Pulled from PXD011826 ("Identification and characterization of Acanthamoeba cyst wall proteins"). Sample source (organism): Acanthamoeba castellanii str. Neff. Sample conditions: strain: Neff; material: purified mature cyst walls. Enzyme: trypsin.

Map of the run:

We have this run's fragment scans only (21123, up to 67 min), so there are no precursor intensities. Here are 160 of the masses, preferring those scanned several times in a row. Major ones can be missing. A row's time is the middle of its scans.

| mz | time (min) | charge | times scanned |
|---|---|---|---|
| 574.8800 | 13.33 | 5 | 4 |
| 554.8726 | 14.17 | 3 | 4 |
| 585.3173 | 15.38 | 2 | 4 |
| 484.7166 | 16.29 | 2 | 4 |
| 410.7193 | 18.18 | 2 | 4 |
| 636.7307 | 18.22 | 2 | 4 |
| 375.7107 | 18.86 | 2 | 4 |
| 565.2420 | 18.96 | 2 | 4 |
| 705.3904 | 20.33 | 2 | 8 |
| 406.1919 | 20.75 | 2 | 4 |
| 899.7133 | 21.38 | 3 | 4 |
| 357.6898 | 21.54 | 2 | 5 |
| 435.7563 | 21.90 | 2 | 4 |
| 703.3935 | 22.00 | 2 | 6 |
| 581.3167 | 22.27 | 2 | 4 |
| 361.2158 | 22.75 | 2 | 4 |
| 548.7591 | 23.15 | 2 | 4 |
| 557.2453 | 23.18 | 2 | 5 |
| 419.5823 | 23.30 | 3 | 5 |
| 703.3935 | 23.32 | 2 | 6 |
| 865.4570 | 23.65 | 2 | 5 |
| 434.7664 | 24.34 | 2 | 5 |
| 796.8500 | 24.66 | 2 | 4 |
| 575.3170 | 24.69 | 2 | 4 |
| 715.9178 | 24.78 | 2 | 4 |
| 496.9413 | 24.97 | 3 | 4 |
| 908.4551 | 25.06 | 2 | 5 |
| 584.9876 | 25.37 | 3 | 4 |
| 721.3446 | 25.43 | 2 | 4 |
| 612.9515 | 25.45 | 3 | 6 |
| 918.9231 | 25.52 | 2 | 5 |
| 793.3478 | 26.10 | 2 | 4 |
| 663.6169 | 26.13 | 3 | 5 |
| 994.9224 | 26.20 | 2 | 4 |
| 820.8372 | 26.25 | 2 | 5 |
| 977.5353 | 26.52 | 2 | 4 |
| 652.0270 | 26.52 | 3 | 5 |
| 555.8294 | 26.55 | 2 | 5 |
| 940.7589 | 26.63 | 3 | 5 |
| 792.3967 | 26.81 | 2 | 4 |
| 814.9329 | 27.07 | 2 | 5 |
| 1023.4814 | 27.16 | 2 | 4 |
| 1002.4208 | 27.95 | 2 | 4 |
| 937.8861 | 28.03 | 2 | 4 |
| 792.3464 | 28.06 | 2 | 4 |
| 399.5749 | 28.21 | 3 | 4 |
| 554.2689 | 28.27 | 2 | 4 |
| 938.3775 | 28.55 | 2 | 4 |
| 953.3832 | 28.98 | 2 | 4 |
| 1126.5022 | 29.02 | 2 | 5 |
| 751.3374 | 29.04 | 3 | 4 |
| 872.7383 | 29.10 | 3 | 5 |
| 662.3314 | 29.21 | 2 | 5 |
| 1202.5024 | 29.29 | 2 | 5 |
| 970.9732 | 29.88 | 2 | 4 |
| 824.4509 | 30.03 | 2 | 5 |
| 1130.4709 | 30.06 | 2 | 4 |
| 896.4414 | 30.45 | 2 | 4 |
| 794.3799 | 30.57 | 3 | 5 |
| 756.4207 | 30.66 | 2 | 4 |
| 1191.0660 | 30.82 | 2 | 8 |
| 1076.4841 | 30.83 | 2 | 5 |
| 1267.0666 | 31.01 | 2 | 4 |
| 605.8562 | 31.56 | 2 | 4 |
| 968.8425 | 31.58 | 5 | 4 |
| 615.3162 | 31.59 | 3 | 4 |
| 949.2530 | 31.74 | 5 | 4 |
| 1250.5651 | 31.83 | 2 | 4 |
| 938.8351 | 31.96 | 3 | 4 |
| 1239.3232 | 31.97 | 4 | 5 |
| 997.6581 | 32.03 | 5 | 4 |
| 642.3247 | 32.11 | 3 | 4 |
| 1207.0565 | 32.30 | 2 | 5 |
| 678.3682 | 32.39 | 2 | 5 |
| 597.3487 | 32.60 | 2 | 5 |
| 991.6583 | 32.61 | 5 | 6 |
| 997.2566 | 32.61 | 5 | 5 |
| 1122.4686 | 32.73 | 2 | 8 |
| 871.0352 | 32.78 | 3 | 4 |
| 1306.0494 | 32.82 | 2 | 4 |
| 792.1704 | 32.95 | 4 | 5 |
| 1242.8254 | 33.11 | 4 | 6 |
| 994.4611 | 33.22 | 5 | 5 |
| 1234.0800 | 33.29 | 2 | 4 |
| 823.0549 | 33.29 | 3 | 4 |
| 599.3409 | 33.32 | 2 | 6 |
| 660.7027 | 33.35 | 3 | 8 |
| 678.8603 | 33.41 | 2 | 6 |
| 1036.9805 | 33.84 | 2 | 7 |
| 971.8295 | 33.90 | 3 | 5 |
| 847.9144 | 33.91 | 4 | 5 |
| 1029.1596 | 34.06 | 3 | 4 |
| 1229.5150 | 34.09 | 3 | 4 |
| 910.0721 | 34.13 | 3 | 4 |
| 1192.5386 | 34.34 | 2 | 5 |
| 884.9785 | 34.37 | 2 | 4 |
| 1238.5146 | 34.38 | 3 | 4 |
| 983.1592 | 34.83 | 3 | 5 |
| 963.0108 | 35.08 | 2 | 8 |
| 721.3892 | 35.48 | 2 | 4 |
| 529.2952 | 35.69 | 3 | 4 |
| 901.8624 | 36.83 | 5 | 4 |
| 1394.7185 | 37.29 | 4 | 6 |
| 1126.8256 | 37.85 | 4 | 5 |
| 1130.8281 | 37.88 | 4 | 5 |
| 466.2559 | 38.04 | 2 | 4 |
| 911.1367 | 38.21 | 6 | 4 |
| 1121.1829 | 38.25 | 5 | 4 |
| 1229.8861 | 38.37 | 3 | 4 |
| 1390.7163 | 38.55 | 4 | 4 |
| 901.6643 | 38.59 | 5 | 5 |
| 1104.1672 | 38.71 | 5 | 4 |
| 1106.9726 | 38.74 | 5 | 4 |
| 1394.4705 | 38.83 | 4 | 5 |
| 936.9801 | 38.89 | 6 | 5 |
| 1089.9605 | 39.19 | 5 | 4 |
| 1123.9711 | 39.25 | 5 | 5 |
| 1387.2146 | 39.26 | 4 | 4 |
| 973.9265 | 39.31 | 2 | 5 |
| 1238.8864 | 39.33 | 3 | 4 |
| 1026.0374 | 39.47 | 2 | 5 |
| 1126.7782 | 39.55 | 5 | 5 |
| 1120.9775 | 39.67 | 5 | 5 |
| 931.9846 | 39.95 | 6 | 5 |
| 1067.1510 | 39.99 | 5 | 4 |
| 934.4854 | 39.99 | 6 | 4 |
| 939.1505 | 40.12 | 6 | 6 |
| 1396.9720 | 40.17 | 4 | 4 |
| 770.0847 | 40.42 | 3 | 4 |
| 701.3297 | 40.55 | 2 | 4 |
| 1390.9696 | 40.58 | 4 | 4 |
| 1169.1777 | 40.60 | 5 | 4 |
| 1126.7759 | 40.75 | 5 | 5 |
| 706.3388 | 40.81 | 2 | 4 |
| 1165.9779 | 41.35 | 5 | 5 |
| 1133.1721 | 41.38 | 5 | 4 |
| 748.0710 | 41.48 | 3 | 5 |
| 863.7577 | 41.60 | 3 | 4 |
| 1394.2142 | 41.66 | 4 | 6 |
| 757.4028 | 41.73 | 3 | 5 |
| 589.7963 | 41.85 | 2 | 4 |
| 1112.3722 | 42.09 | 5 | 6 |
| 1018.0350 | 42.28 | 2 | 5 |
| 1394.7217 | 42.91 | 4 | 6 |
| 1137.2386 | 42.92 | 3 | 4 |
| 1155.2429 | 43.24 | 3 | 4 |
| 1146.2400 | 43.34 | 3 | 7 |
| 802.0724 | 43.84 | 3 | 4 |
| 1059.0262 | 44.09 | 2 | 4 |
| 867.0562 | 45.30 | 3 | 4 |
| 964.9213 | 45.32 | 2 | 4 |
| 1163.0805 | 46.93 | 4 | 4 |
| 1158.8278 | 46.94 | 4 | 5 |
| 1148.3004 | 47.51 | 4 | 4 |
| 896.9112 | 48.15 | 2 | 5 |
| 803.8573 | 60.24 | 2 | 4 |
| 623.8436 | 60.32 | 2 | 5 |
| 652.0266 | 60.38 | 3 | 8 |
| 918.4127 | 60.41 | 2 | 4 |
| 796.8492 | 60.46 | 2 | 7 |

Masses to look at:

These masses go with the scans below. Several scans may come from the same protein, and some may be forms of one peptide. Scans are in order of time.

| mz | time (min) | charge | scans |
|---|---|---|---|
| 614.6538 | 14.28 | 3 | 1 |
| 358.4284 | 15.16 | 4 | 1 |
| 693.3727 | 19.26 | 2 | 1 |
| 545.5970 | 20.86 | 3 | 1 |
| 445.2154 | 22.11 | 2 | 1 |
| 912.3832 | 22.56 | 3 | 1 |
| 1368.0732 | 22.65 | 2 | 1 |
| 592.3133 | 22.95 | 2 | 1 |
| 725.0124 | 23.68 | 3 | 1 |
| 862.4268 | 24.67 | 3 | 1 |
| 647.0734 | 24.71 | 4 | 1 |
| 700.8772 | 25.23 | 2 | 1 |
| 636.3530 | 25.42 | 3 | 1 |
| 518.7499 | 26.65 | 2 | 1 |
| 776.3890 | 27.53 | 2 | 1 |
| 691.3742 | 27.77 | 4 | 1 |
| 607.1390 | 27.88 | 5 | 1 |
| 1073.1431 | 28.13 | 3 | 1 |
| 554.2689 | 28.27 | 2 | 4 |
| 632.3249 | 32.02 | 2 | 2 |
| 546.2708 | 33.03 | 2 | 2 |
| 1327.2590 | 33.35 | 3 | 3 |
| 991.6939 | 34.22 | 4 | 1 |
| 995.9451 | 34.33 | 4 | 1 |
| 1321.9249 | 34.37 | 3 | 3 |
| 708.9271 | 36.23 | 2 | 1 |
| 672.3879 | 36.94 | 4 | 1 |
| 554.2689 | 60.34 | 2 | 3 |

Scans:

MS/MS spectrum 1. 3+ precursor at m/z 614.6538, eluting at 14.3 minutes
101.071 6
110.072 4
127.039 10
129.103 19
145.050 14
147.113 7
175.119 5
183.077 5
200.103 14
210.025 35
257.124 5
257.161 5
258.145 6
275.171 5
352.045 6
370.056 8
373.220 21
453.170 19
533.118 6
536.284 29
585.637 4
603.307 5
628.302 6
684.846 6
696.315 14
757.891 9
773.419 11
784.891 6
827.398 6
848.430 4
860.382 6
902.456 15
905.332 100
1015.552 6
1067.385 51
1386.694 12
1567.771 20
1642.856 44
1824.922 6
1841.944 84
Potential peptides:
1. AQGAKGDAQLEAARAEQK, 99%
Interpreted peaks: imm(Q) 101.071, y1-H2O 129.103, y1 147.113, b2-NH3 183.077, b2 200.103, b3 257.124, y2-H2O 257.161, y2-NH3 258.145, y2 275.171, b7 628.302, y13-H2O++ 684.846, y14++ 757.891, y7 773.419, y15-NH3++ 784.891, b9 827.398, b17++ 848.430, y8 902.456, y9 1015.552, y13 1386.694, b16 1567.771, y16 1642.856, precursor 1841.944

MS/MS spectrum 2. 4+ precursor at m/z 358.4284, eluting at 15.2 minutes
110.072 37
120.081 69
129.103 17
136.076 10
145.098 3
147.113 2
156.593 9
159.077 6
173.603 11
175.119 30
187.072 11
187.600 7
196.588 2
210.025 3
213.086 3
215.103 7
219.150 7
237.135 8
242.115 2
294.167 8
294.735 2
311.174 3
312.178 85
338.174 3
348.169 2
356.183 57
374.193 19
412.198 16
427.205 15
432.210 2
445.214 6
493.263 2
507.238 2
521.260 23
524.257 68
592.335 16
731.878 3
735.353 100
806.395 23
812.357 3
Potential peptides:
1. HVHFVDATPDHR, 99%
Interpreted peaks: imm(H) 110.072, imm(F) 120.081, y2++ 156.593, int. DA-CO 159.077, y1 175.119, int. DA 187.072, b3++ 187.600, int. PD 213.086, int. VD 215.103, b2 237.135, y2-H2O 294.167, y2 312.178, b3-H2O 356.183, b3 374.193, y3 427.205, a4 493.263, b4 521.260, y4 524.257, b6 735.353, b7 806.395

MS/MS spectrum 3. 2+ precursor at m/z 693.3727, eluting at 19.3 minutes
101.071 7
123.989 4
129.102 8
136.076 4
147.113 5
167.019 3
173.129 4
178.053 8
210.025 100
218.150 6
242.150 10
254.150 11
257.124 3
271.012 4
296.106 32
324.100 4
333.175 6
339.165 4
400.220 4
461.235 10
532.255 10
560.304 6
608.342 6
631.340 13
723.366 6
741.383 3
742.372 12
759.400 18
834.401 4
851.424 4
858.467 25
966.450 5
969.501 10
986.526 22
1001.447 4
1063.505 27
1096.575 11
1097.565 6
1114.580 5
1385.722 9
Potential peptides:
1. ASLQQVQAVQDAK, 99%
Interpreted peaks: imm(Q) 101.071, y1-H2O 129.102, y1 147.113, y2 218.150, b3-H2O 254.150, y3 333.175, b4 400.220, y4 461.235, y5 560.304, y6 631.340, y7-H2O 741.383, y7-NH3 742.372, y7 759.400, y8 858.467, y9-NH3 969.501, y9 986.526, y10-H2O 1096.575, y10-NH3 1097.565, y10 1114.580

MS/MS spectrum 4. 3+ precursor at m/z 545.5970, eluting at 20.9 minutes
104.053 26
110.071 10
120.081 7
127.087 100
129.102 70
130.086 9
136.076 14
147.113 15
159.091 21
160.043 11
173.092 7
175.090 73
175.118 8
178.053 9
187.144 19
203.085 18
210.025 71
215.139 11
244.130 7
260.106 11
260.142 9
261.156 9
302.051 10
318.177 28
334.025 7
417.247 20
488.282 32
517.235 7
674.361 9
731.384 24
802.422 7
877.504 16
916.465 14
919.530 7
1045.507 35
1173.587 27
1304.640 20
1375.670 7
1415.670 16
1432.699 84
Potential peptides:
1. AMGAVKENAGWAMGNK, 90%
Interpreted peaks: imm(M) 104.053, y1-H2O 129.102, y1-NH3 130.086, y1 147.113, imm(W) 159.091, a2 175.090, b2 203.085, y2-NH3 244.130, b3 260.106, y2 261.156, y3 318.177, y12 1304.640, y13 1375.670, y14-NH3 1415.670, y14 1432.699

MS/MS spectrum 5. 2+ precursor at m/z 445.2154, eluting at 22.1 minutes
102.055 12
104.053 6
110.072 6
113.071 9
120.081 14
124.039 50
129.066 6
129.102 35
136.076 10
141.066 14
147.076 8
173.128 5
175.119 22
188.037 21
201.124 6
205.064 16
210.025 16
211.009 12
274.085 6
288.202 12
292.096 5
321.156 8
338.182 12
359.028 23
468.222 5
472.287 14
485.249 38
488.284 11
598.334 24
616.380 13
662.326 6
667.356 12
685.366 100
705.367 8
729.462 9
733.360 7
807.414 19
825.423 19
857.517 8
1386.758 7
Potential peptides:
1. GM[+15.9949]SLFYR, 99%
Interpreted peaks: imm(M) 104.053, imm(F) 120.081, imm(Y) 136.076, b2-CH4SO 141.066, int. SL-CO 173.128, y1 175.119, int. SL 201.124, b2 205.064, b3-H2O 274.085, b3 292.096, y2-NH3 321.156, y2 338.182, y3-NH3 468.222, y3 485.249, y4 598.334, y5-H2O 667.356, y5 685.366

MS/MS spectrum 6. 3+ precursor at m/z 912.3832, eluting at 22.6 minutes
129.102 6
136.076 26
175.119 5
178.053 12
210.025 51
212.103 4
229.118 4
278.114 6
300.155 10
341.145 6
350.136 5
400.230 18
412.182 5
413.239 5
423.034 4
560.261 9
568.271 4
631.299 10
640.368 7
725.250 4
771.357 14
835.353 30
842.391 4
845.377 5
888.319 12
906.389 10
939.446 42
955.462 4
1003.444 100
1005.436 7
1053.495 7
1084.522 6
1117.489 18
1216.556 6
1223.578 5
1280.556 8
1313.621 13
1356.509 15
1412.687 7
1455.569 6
Potential peptides:
1. YADASGC[+57.0215]YPNEAGVYNPAGM[+15.9949]AC[+57.0215]PAGR, 99%
Interpreted peaks: imm(Y) 136.076, y1 175.119, int. PN 212.103, int. YN 278.114, int. PNE 341.145, b3 350.136, y4 400.230, int. PNEA 412.182, y5 560.261, int. PNEAGV 568.271, y6 631.299, b7 725.250, y8-CH4SO 771.357, y8 835.353, y9-CH4SO 842.391, b8 888.319, y9 906.389, y10-CH4SO 939.446, y10 1003.444, y11-CH4SO 1053.495, y11 1117.489, y12-CH4SO 1216.556, y12 1280.556, b13 1356.509, b14 1455.569

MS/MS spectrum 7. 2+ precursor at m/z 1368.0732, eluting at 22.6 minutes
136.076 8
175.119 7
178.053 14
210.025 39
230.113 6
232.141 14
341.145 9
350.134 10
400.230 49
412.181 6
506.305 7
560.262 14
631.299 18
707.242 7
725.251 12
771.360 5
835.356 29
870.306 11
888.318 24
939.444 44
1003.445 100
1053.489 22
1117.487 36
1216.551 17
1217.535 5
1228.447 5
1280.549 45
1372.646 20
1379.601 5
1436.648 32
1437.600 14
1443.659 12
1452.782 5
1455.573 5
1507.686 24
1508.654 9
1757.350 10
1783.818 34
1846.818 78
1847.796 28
The same neutral mass as scan 6, at another charge and at about the same time. Recurring here: scan 6's y1, y4, y5, y6, y8, y10, y11 and y12.
Potential peptides:
1. YADASGC[+57.0215]YPNEAGVYNPAGM[+15.9949]AC[+57.0215]PAGR, 99%
Interpreted peaks: imm(Y) 136.076, y1 175.119, y2 232.141, int. PNE 341.145, b3 350.134, y4 400.230, int. PNEA 412.181, y5 560.262, y6 631.299, b7-H2O 707.242, b7 725.251, y8-CH4SO 771.360, y8 835.356, b8-H2O 870.306, b8 888.318, y10-CH4SO 939.444, y10 1003.445, y11-CH4SO 1053.489, y11 1117.487, y12-CH4SO 1216.551, b11 1228.447, y12 1280.549, y14-CH4SO 1372.646, y13 1379.601, y14 1436.648, b14 1455.573, y15 1507.686, y18-CH4SO 1783.818, y18 1847.796

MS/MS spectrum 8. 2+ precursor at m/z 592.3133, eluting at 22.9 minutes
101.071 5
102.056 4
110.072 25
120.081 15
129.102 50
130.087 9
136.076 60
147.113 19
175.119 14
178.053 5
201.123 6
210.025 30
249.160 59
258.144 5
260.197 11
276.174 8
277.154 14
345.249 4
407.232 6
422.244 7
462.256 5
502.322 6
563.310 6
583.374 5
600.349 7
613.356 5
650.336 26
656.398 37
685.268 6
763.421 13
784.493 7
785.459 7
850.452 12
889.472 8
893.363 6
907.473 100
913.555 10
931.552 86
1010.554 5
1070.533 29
Potential peptides:
1. LYGSISTSDLK, 99%
Interpreted peaks: y1-H2O 129.102, y1-NH3 130.087, imm(Y) 136.076, y1 147.113, int. SI 201.123, a2 249.160, int. GSI 258.144, y2 260.197, b2 277.154, y4 462.256, y5 563.310, y6 650.336, y7 763.421, y8 850.452, y9 907.473, y10 1070.533

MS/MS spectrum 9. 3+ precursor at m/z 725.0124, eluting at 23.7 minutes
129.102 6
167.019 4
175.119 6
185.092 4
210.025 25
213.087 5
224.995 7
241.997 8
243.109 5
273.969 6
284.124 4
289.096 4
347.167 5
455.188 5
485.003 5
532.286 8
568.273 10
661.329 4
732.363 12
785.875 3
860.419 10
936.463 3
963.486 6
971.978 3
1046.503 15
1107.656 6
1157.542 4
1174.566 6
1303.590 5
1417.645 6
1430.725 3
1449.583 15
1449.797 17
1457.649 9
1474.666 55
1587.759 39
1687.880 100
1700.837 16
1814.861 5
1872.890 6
Potential peptides:
1. ETAGNLLGNEQWQAEGKGDR, 99%
Interpreted peaks: y1 175.119, b2-H2O 213.087, int. AGN 243.109, b3-H2O 284.124, y3 347.167, b5-H2O 455.188, y5 532.286, b6-H2O 568.273, y6 661.329, y7 732.363, y14-NH3++ 785.875, y8 860.419, y17++ 936.463, y18++ 971.978, y9 1046.503, y10-NH3 1157.542, y10 1174.566, y11 1303.590, y12 1417.645, y13-NH3 1457.649, y13 1474.666, y14 1587.759, y15 1700.837, y16 1814.861

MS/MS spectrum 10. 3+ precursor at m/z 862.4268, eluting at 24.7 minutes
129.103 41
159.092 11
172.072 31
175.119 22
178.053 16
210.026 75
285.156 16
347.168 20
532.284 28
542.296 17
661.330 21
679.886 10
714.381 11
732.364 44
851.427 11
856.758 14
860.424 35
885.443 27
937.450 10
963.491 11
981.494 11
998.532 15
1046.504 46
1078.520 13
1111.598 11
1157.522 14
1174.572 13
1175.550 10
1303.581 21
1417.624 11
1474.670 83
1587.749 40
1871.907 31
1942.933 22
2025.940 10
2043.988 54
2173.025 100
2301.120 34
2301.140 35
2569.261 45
Against scan 9, this peptide measures about 412.24 Da heavier. The peaks in common include scan 9's y5, y6, y7, y8, y9, y10, y13 and y14.
Potential peptides:
1. GNIKETAGNLLGNEQWQAEGKGDR, 99%
Interpreted peaks: imm(W) 159.092, b2 172.072, y1 175.119, b3 285.156, y3 347.168, y5 532.284, b5 542.296, y6 661.330, b7 714.381, y7 732.364, precursor-NH3+++ 856.758, y8 860.424, b9 885.443, b10-NH3 981.494, b10 998.532, y9 1046.504, y20-NH3++ 1078.520, b11 1111.598, y10-NH3 1157.522, y10 1174.572, y13 1474.670, y14 1587.749, y17 1871.907, y18 1942.933, y19 2043.988, y20 2173.025, y21 2301.120

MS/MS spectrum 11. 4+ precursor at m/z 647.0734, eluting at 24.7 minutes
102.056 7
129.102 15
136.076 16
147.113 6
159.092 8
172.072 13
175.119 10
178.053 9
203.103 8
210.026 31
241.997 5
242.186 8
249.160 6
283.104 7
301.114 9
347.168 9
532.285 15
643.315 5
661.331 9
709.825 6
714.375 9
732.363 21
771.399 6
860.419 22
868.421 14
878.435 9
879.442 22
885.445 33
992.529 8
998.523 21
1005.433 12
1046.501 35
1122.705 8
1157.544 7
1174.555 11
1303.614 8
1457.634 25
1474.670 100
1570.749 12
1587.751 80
Same neutral mass as scan 10, at another charge and at about the same time. Recurring here: scan 10's y5, y6, y7, y8, y9, y10, y13 and y14.
Potential peptides:
1. GNIKETAGNLLGNEQWQAEGKGDR, 99%
Interpreted peaks: imm(E) 102.056, y4+++ 159.092, b2 172.072, y1 175.119, int. IK 242.186, int. GNE-H2O 283.104, int. GNE 301.114, y3 347.168, y5 532.285, y6-H2O 643.315, y6 661.331, b7 714.375, y7 732.363, b8 771.399, y8 860.419, b9-NH3 868.421, b9 885.445, b10 998.523, y9 1046.501, y10-NH3 1157.544, y10 1174.555, y11 1303.614, y13-NH3 1457.634, y13 1474.670, y14 1587.751

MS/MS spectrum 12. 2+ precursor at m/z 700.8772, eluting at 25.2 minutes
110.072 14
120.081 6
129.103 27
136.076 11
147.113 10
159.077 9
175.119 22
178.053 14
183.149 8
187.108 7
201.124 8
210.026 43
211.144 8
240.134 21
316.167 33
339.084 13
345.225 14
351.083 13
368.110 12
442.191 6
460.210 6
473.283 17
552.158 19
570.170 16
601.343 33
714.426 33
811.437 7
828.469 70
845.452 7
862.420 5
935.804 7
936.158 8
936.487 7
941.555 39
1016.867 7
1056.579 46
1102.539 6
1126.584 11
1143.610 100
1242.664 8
Potential peptides:
1. ASVSDLNLQQGLR, 99%
Interpreted peaks: b2 159.077, y1 175.119, int. SV 187.108, b3-H2O 240.134, y3 345.225, b5-H2O 442.191, y4 473.283, y5 601.343, y6 714.426, y7-NH3 811.437, y7 828.469, y8 941.555, y9 1056.579, y10-NH3 1126.584, y10 1143.610

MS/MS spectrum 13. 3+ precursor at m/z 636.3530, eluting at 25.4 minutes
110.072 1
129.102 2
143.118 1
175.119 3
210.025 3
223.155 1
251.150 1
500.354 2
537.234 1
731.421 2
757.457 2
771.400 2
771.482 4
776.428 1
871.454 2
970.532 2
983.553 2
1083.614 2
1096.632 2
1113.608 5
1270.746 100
Potential peptides:
1. HLVEITTPEGVSIKPMR, 90%
Interpreted peaks: imm(H) 110.072, y1 175.119, a2 223.155, b2 251.150, y6 731.421, b7-H2O 776.428, y10 1113.608

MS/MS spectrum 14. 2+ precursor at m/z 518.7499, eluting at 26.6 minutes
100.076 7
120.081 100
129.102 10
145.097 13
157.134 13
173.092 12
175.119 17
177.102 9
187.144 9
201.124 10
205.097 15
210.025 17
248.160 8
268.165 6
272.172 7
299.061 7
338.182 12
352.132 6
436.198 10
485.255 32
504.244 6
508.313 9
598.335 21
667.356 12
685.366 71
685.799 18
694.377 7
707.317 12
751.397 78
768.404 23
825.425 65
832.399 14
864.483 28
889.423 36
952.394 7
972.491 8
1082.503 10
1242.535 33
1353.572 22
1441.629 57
Compared with scan 5, this peptide measures about 147.07 Da heavier. Recurring here: scan 5's y1, y2, y3, y4 and y5. Shifted by that mass: that scan's b2 to 352.132 (b3 here).
Potential peptides:
1. FGM[+15.9949]SLFYR, 99%
Interpreted peaks: imm(F) 120.081, y1 175.119, a2 177.102, int. SL 201.124, b2 205.097, y2 338.182, b3 352.132, y3 485.255, y4 598.335, y5-H2O 667.356, y5 685.366, y6-CH4SO 768.404, y7-CH4SO 825.425, y6 832.399, y7 889.423

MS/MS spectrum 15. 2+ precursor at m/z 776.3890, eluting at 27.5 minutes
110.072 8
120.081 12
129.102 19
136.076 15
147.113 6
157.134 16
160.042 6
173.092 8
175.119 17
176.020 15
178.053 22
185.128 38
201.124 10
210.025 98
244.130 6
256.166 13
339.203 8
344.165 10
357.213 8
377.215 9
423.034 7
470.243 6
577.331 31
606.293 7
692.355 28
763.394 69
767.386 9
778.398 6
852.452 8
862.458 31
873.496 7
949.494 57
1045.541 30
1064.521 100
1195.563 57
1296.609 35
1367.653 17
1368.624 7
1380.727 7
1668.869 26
Potential peptides:
1. LAATMDSVADSLTTR, 99%
Interpreted peaks: a2 157.134, int. AT 173.092, y1 175.119, b2 185.128, int. SL 201.124, int. AAT 244.130, b3 256.166, b4-H2O 339.203, b4 357.213, y3 377.215, b5-H2O 470.243, y5 577.331, y6 692.355, y7 763.394, precursor-H2O++ 767.386, y8 862.458, y9 949.494, y10 1064.521, y11 1195.563, y12 1296.609, y13 1367.653

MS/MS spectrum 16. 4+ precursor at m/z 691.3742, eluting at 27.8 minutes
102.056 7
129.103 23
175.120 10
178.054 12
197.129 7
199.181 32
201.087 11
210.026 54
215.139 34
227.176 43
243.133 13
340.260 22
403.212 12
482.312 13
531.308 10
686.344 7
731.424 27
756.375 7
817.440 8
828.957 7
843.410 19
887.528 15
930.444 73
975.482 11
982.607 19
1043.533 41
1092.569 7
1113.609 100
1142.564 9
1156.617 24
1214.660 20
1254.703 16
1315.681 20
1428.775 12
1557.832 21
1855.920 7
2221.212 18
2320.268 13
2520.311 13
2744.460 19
Compared with scan 13, the neutral mass is about 855.43 Da heavier. Recurring here: that scan's y1, y6 and y10.
Potential peptides:
1. ELAEVADKHLVEITTPEGVSIKPMR, 99%
Interpreted peaks: a1 102.056, y1 175.120, int. AE 201.087, a2 215.139, b2 243.133, y3 403.212, y4 531.308, y6 731.424, y15++ 828.957, y8 887.528, b9-H2O 975.482, y10 1113.609, y11 1214.660, y12 1315.681, y13 1428.775, y14 1557.832, y20 2221.212, y21 2320.268, y23 2520.311

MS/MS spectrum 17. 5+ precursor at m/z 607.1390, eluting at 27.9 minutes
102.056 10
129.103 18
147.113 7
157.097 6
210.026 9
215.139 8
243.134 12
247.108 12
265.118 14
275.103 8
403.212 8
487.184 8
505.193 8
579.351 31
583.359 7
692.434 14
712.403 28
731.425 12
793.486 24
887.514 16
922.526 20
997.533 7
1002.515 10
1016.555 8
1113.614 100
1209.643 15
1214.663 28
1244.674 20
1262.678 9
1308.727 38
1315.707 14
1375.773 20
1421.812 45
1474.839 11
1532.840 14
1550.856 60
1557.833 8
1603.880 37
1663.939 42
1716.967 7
Against scan 16, the neutral mass is about 269.19 Da heavier. Recurring here: that scan's y3, y6, y8, y10, y11, y12 and y14.
Potential peptides:
1. LRELAEVADKHLVEITTPEGVSIKPMR, 99%
Interpreted peaks: imm(E) 102.056, int. GV-CO 129.103, int. GV 157.097, int. IT 215.139, int. EL 243.134, y3 403.212, b5 583.359, b6 712.403, y6 731.425, y8 887.514, b9 997.533, y9 1016.555, y10 1113.614, y11 1214.663, b11-H2O 1244.674, b11 1262.678, y12 1315.707, b12 1375.773, b13 1474.839, y14 1557.833, b14 1603.880, b15 1716.967

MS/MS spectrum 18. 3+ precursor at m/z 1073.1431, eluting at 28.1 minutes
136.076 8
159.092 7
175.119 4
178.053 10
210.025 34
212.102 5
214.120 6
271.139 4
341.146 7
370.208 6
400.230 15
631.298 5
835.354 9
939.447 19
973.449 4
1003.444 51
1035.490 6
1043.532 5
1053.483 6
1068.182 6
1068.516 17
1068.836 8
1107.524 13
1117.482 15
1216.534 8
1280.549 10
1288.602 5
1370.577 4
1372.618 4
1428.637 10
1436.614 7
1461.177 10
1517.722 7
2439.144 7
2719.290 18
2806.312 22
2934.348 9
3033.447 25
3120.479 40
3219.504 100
Against scan 7, this peptide measures about 482.28 Da heavier. The peaks in common include that scan's y1, y4, y6, y8, y10, y11 and y12.
Potential peptides:
1. NVGVLYADASGC[+57.0215]YPNEAGVYNPAGM[+15.9949]AC[+57.0215]PAGR, 90%
Interpreted peaks: imm(Y) 136.076, y1 175.119, b2 214.120, b3 271.139, int. PNE 341.146, b4 370.208, y4 400.230, y6 631.298, y8 835.354, y10-CH4SO 939.447, y10 1003.444, y11-CH4SO 1053.483, y11 1117.482, y12 1280.549

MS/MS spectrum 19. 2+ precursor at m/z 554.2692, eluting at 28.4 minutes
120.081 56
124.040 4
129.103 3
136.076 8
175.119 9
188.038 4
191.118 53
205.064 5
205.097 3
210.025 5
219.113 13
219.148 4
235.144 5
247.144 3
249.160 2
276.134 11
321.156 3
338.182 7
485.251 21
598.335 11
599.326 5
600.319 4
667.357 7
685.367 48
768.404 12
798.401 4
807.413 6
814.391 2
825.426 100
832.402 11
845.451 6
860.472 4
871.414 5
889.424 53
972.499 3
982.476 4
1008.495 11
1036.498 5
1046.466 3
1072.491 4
Compared with scan 14, this peptide measures about 71.04 Da heavier. Shared peaks include that scan's y1, y2, y3, y4, y5, y6 and y7. Moved by the same mass: that scan's b2 to 276.134 (b3 here).
Potential peptides:
1. AFGM[+15.9949]SLFYR, 99%
Interpreted peaks: imm(F) 120.081, imm(Y) 136.076, y1 175.119, a2 191.118, int. GM[+15.9949] 205.064, int. FG 205.097, b2 219.113, b3 276.134, y2-NH3 321.156, y2 338.182, y3 485.251, y4 598.335, y5-H2O 667.357, y5 685.367, y6-CH4SO 768.404, y6-H2O 814.391, y7-CH4SO 825.426, y6 832.402, y7-H2O 871.414, y7 889.424, y8-CH4SO 972.499, y8 1036.498

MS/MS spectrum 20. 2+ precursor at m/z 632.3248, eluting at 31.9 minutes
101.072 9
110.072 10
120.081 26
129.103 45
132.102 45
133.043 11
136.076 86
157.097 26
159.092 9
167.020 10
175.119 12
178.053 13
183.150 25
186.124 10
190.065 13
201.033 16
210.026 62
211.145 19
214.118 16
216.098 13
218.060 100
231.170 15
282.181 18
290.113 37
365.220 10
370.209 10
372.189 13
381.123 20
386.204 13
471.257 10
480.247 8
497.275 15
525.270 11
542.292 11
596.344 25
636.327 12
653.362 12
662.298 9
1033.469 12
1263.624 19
Potential peptides:
1. GC[+57.0215]YPIATNVGVL, 80%
Interpreted peaks: y1 132.102, imm(C(cam)) 133.043, imm(Y) 136.076, a2 190.065, b2 218.060, y2 231.170, int. PIA 282.181, int. NVGV 370.209, int. TNVG 372.189, b3 381.123, int. ATNV 386.204, int. PIATN 497.275, int. PIATNV 596.344, b6 662.298, b10 1033.469

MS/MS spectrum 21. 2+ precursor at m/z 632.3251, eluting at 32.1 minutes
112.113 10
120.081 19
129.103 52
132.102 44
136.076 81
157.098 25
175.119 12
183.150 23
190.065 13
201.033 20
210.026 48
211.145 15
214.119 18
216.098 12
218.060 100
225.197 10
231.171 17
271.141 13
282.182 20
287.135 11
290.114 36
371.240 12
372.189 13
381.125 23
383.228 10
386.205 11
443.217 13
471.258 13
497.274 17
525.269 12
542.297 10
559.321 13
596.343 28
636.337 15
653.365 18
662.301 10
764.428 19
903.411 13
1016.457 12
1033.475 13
Potential peptides:
1. GC[+57.0215]YPIATNVGVL, 80%
Interpreted peaks: y1 132.102, imm(Y) 136.076, a2 190.065, b2 218.060, y2 231.171, int. NVG 271.141, int. PIA 282.182, int. ATN 287.135, int. TNVG 372.189, b3 381.125, int. PIAT 383.228, int. ATNV 386.205, int. PIATN 497.274, int. PIATNV 596.343, b6 662.301, b10-NH3 1016.457, b10 1033.475

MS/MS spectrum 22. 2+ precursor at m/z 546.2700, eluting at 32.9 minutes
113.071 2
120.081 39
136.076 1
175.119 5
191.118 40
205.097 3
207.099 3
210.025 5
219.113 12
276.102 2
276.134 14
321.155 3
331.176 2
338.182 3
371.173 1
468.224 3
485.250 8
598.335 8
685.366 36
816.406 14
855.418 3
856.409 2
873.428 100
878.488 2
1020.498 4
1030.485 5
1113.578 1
Relative to scan 19, this peptide measures about 16.00 Da lighter. Recurring here: scan 19's b2, b3, y1, y2, y3, y4 and y5. Moved by the same mass: that scan's y6 to 816.406, y7 to 873.428, y8 to 1020.498.
Potential peptides:
1. AFGMSLFYR, 99%
Interpreted peaks: imm(F) 120.081, imm(Y) 136.076, y1 175.119, a2 191.118, int. FG 205.097, b2 219.113, int. GMS 276.102, b3 276.134, y2-NH3 321.155, y2 338.182, y3-NH3 468.224, y3 485.250, y4 598.335, y5 685.366, y6 816.406, y7-H2O 855.418, y7-NH3 856.409, y7 873.428, y8 1020.498

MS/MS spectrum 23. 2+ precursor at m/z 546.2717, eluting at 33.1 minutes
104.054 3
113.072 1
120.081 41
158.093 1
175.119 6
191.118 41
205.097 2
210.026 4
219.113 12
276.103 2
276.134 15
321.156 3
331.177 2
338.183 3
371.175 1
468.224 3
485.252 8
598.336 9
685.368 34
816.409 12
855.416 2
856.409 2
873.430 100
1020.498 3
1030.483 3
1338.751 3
The same precursor as scan 22 and at about the same time. The peaks in common include that scan's y1, y2, y3, y4, y5, y6, y7 and y8.
Potential peptides:
1. AFGMSLFYR, 99%
Interpreted peaks: imm(M) 104.054, imm(F) 120.081, y1-NH3 158.093, y1 175.119, a2 191.118, int. FG 205.097, b2 219.113, int. GMS 276.103, b3 276.134, y2-NH3 321.156, y2 338.183, y3-NH3 468.224, y3 485.252, y4 598.336, y5 685.368, y6 816.409, y7-H2O 855.416, y7-NH3 856.409, y7 873.430, y8 1020.498

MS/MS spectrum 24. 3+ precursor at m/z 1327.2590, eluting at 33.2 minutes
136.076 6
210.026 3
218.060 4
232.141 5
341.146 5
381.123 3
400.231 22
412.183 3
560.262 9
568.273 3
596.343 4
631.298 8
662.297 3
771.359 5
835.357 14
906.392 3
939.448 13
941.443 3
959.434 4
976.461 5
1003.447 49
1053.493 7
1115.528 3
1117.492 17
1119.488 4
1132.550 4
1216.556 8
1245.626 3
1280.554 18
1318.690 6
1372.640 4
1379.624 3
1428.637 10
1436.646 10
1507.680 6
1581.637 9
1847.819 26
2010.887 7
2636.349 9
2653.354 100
Compared with scan 18, the neutral mass is about 762.35 Da heavier. Shared peaks include that scan's y4, y6, y8, y10, y11 and y12. Shifted by that mass: that scan's b2 to 976.461 (b9 here), b4 to 1132.550 (b11 here).
Potential peptides:
1. GC[+57.0215]YPIATNVGVLYADASGC[+57.0215]YPNEAGVYNPAGM[+15.9949]AC[+57.0215]PAGR, 99%
Interpreted peaks: imm(Y) 136.076, b2 218.060, y2 232.141, int. PNE 341.146, b3 381.123, y4 400.231, int. PNEA 412.183, y5 560.262, int. PNEAGV 568.273, int. PIATNV 596.343, y6 631.298, b6 662.297, y8-CH4SO 771.359, y8 835.357, y9 906.392, y10-CH4SO 939.448, b9-NH3 959.434, b9 976.461, y10 1003.447, y11-CH4SO 1053.493, b11-NH3 1115.528, y11 1117.492, b11 1132.550, y12-CH4SO 1216.556, b12 1245.626, y12 1280.554, y14-CH4SO 1372.640, y13 1379.624, y14 1436.646, y15 1507.680, y18 1847.819, y19 2010.887

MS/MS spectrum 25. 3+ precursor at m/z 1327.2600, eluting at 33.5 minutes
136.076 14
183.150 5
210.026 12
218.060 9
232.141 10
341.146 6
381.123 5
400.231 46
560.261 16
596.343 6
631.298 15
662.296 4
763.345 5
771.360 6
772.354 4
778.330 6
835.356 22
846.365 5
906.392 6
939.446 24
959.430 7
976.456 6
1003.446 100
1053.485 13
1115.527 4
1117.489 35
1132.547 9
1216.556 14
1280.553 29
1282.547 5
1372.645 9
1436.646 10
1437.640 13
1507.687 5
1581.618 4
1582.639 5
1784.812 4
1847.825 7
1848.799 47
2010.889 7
The same precursor as scan 24 and at about the same time. Recurring here: that scan's y9, y10, y11, y12, y14, y15, y18 and y19.
Potential peptides:
1. GC[+57.0215]YPIATNVGVLYADASGC[+57.0215]YPNEAGVYNPAGM[+15.9949]AC[+57.0215]PAGR, 99%
Interpreted peaks: imm(Y) 136.076, b2 218.060, y2 232.141, int. PNE 341.146, b3 381.123, y4 400.231, y5 560.261, int. PIATNV 596.343, y6 631.298, b6 662.296, b7 763.345, y8-CH4SO 771.360, y7 778.330, y8 835.356, y9 906.392, y10-CH4SO 939.446, b9-NH3 959.430, b9 976.456, y10 1003.446, y11-CH4SO 1053.485, b11-NH3 1115.527, y11 1117.489, b11 1132.547, y12-CH4SO 1216.556, y12 1280.553, y14-CH4SO 1372.645, y14 1436.646, y14 isotope 1437.640, y15 1507.687, y18 1847.825, y19 2010.889

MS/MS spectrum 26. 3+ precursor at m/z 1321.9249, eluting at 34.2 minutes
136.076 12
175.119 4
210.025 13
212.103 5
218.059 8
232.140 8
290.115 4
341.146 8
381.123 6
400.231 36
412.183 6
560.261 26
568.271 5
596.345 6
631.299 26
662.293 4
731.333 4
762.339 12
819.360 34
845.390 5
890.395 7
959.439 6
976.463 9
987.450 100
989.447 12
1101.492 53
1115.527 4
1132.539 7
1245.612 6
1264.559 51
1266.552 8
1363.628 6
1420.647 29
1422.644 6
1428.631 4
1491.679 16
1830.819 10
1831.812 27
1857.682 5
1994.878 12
Compared with scan 24, this peptide measures about 16.00 Da lighter. The peaks in common include scan 24's b3, b6, b9, b11, y2, y4, y5 and y6. Shifted by that mass: that scan's y8 to 819.360, y9 to 890.395, y10 to 987.450, y11 to 1101.492, y12 to 1264.559.
Potential peptides:
1. GC[+57.0215]YPIATNVGVLYADASGC[+57.0215]YPNEAGVYNPAGMAC[+57.0215]PAGR, 99%
Interpreted peaks: imm(Y) 136.076, y1 175.119, int. PN 212.103, b2 218.059, y2 232.140, int. PNE 341.146, b3 381.123, y4 400.231, int. PNEA 412.183, y5 560.261, int. PNEAGV 568.271, int. PIATNV 596.345, y6 631.299, b6 662.293, y7 762.339, y8 819.360, y9 890.395, b9-NH3 959.439, b9 976.463, y10 987.450, y11 1101.492, b11-NH3 1115.527, b11 1132.539, y12 1264.559, y13 1363.628, y14 1420.647, y15 1491.679, y18 1831.812, y19 1994.878

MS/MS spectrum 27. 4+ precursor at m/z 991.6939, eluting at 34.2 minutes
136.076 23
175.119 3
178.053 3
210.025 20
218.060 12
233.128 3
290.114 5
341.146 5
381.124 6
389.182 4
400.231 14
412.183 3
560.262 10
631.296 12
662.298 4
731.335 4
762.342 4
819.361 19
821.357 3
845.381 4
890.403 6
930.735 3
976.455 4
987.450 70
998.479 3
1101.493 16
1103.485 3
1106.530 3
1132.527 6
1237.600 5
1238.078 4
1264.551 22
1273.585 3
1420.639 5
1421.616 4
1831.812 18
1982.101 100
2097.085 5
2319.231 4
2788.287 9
Same neutral mass as scan 26, in a different charge state and at about the same time. The peaks in common include that scan's y7, y8, y9, y10, y11, y12, y14 and y18.
Potential peptides:
1. GC[+57.0215]YPIATNVGVLYADASGC[+57.0215]YPNEAGVYNPAGMAC[+57.0215]PAGR, 90%
Interpreted peaks: imm(Y) 136.076, y1 175.119, b2 218.060, int. PNE 341.146, b3 381.124, y4 400.231, int. PNEA 412.183, y5 560.262, y6 631.296, b6 662.298, y7 762.342, y8 819.361, y9 890.403, b9 976.455, y10 987.450, y11 1101.493, y12 1264.551, y14 1420.639, y18 1831.812

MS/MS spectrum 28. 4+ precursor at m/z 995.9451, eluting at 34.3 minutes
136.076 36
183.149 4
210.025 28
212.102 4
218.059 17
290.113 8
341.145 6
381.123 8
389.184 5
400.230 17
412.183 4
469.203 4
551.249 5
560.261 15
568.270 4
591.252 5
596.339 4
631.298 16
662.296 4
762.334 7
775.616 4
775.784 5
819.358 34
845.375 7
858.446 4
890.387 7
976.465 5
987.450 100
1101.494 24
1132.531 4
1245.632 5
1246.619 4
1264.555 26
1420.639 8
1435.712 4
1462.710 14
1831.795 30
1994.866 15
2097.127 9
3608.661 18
Potential peptides:
1. GC[+57.0215]YPIATNVGVLYADASGC[+57.0215]YP[+15.9949]NEAGVYNPAGMAC[+57.0215]PAGR picked at isotope +1, 90%
Interpreted peaks: imm(Y) 136.076, int. NP 212.102, b2 218.059, b3 381.123, y4 400.230, y11++ 551.249, y5 560.261, int. PIATNV 596.339, y6 631.298, b6 662.296, y7 762.334, y8 819.358, y9 890.387, b9 976.465, y10 987.450, y11 1101.494, b12 1245.632, y12 1264.555, y14 1420.639, b14-NH3 1462.710

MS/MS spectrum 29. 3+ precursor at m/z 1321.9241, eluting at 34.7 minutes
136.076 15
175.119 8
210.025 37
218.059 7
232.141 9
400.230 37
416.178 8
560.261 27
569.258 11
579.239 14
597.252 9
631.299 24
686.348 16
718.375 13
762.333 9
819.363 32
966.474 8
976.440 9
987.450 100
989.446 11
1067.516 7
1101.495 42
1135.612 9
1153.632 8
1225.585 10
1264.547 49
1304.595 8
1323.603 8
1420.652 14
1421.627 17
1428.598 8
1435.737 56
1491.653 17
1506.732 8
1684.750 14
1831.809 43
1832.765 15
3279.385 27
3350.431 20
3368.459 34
The same precursor as scan 26 and at about the same time. Recurring here: that scan's y6, y7, y8, y10, y11, y12, y14 and y18.
Potential peptides:
1. GC[+57.0215]YPIATNVGVLYADASGC[+57.0215]YPNEAGVYNPAGMAC[+57.0215]PAGR, 90%
Interpreted peaks: imm(Y) 136.076, y1 175.119, b2 218.059, y2 232.141, y4 400.230, y5 560.261, y6 631.299, y7 762.333, y8 819.363, b9 976.440, y10 987.450, y19-NH3++ 989.446, y11 1101.495, y12 1264.547, y14 1420.652, y18 1831.809

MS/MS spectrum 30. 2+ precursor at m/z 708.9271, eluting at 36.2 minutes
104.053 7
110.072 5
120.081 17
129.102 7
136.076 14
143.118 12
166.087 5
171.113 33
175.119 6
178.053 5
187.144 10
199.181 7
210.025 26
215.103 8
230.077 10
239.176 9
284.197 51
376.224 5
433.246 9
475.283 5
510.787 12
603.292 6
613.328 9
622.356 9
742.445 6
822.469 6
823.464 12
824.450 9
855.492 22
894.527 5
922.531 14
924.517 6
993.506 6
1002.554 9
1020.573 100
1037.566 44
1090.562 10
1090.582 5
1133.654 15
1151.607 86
Potential peptides:
1. AVILPTSIFLTNK, 99%
Interpreted peaks: imm(F) 120.081, y1-H2O 129.102, a2 143.118, b2 171.113, b3 284.197, y4 475.283, y9++ 510.787, y5 622.356, y7 822.469, y9-H2O 1002.554, y9 1020.573, y10 1133.654

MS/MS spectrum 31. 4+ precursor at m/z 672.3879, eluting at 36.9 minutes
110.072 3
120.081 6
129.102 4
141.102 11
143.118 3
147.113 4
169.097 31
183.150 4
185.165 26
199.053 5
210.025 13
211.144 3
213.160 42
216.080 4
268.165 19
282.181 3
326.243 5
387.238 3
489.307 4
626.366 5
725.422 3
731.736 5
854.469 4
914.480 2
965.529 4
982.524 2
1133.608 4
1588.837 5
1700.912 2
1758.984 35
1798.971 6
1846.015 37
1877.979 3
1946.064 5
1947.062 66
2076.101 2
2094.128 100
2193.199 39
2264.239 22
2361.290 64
Potential peptides: unidentified

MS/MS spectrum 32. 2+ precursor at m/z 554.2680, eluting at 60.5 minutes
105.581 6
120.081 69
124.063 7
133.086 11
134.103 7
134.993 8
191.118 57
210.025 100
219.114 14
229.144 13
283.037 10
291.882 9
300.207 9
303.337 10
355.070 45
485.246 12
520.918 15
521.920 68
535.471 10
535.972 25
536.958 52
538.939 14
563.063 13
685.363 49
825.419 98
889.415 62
The same precursor as scan 19, but 32 min later. The peaks in common include that scan's b2, y3, y5 and y7.
Potential peptides:
1. AFGM[+15.9949]SLFYR, 90%
Interpreted peaks: imm(F) 120.081, a2 191.118, b2 219.114, y3 485.246, y5 685.363, y7-CH4SO 825.419, y7 889.415

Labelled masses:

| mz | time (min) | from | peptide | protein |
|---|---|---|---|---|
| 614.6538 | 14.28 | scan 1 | AQGAKGDAQLEAARAEQK | CsbD family protein (L8GIA3) |
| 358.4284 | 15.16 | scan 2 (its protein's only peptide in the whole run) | HVHFVDATPDHR | Protein tyrosine phosphatase, dual specificity, putative (L8GU25) (rests on one peptide) |
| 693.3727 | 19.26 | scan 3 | ASLQQVQAVQDAK | Uncharacterized protein (L8GWI4) |
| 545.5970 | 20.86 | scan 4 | AMGAVKENAGWAMGNK | CsbD family protein (L8GIA3) |
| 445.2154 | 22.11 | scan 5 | GM[+15.9949]SLFYR | Uncharacterized protein (L8H0E7) |
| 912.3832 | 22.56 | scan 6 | YADASGC[+57.0215]YPNEAGVYNPAGM[+15.9949]AC[+57.0215]PAGR | Uncharacterized protein (L8H0E7) |
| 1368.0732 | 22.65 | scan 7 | YADASGC[+57.0215]YPNEAGVYNPAGM[+15.9949]AC[+57.0215]PAGR | Uncharacterized protein (L8H0E7) |
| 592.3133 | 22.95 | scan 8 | LYGSISTSDLK | CBS domain containing protein (L8GF48) |
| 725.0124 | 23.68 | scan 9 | ETAGNLLGNEQWQAEGKGDR | CsbD family protein (L8GIA3) |
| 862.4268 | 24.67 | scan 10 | GNIKETAGNLLGNEQWQAEGKGDR | CsbD family protein (L8GIA3) |
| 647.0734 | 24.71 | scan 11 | GNIKETAGNLLGNEQWQAEGKGDR | CsbD family protein (L8GIA3) |
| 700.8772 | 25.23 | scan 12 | ASVSDLNLQQGLR | CBS domain containing protein (L8GF48) |
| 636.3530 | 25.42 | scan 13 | HLVEITTPEGVSIKPMR | Uncharacterized protein (L8GWI4) |
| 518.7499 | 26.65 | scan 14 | FGM[+15.9949]SLFYR | Uncharacterized protein (L8H0E7) |
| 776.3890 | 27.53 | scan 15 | LAATMDSVADSLTTR | Cation binding subfamily protein (L8H5X6) |
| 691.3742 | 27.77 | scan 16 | ELAEVADKHLVEITTPEGVSIKPMR | Uncharacterized protein (L8GWI4) |
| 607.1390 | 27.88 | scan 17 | LRELAEVADKHLVEITTPEGVSIKPMR | Uncharacterized protein (L8GWI4) |
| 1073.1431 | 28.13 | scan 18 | NVGVLYADASGC[+57.0215]YPNEAGVYNPAGM[+15.9949]AC[+57.0215]PAGR | Uncharacterized protein (L8H0E7) |
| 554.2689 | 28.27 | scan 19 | AFGM[+15.9949]SLFYR | Uncharacterized protein (L8H0E7) |
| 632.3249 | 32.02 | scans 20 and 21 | GC[+57.0215]YPIATNVGVL (uncertain) | Uncharacterized protein (L8H0E7), if the peptide is right |
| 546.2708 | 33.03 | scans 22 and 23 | AFGMSLFYR | Uncharacterized protein (L8H0E7) |
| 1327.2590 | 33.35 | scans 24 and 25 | GC[+57.0215]YPIATNVGVLYADASGC[+57.0215]YPNEAGVYNPAGM[+15.9949]AC[+57.0215]PAGR | Uncharacterized protein (L8H0E7) |
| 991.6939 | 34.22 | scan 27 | GC[+57.0215]YPIATNVGVLYADASGC[+57.0215]YPNEAGVYNPAGMAC[+57.0215]PAGR | Uncharacterized protein (L8H0E7) |
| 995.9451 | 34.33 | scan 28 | GC[+57.0215]YPIATNVGVLYADASGC[+57.0215]YP[+15.9949]NEAGVYNPAGMAC[+57.0215]PAGR picked at isotope +1 | Uncharacterized protein (L8H0E7) |
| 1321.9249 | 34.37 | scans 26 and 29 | GC[+57.0215]YPIATNVGVLYADASGC[+57.0215]YPNEAGVYNPAGMAC[+57.0215]PAGR | Uncharacterized protein (L8H0E7) |
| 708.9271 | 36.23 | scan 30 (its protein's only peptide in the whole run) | AVILPTSIFLTNK | Protein arginine Nmethyltransferase (L8H144) (rests on one peptide) |
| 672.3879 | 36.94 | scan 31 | no label | - |
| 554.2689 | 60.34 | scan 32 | AFGM[+15.9949]SLFYR | Uncharacterized protein (L8H0E7) |

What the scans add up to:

- Scans 1, 4, 9, 10 and 11: 4 peptides of CsbD family protein (ACA1_330530, L8GIA3). These scans cover residues 16-31, 39-56 and 66-89 of its 100 residues.
- Scans 3, 13, 16 and 17: 4 peptides of Uncharacterized protein (ACA1_060980, L8GWI4). These scans cover residues 104-143 of its 158 residues.
- Scans 5, 6, 7, 14, 18, 19, 22, 23, 24, 25, 26, 27, 28, 29 and 32: 6 peptides of Uncharacterized protein (ACA1_394280, L8H0E7). These scans cover residues 171-179 and 183-220 of its 227 residues. Scans 20 and 21 may belong here too.
- Scans 8 and 12: 2 peptides of CBS domain containing protein (ACA1_108800, L8GF48). These scans cover residues 65-77 and 193-203 of its 279 residues.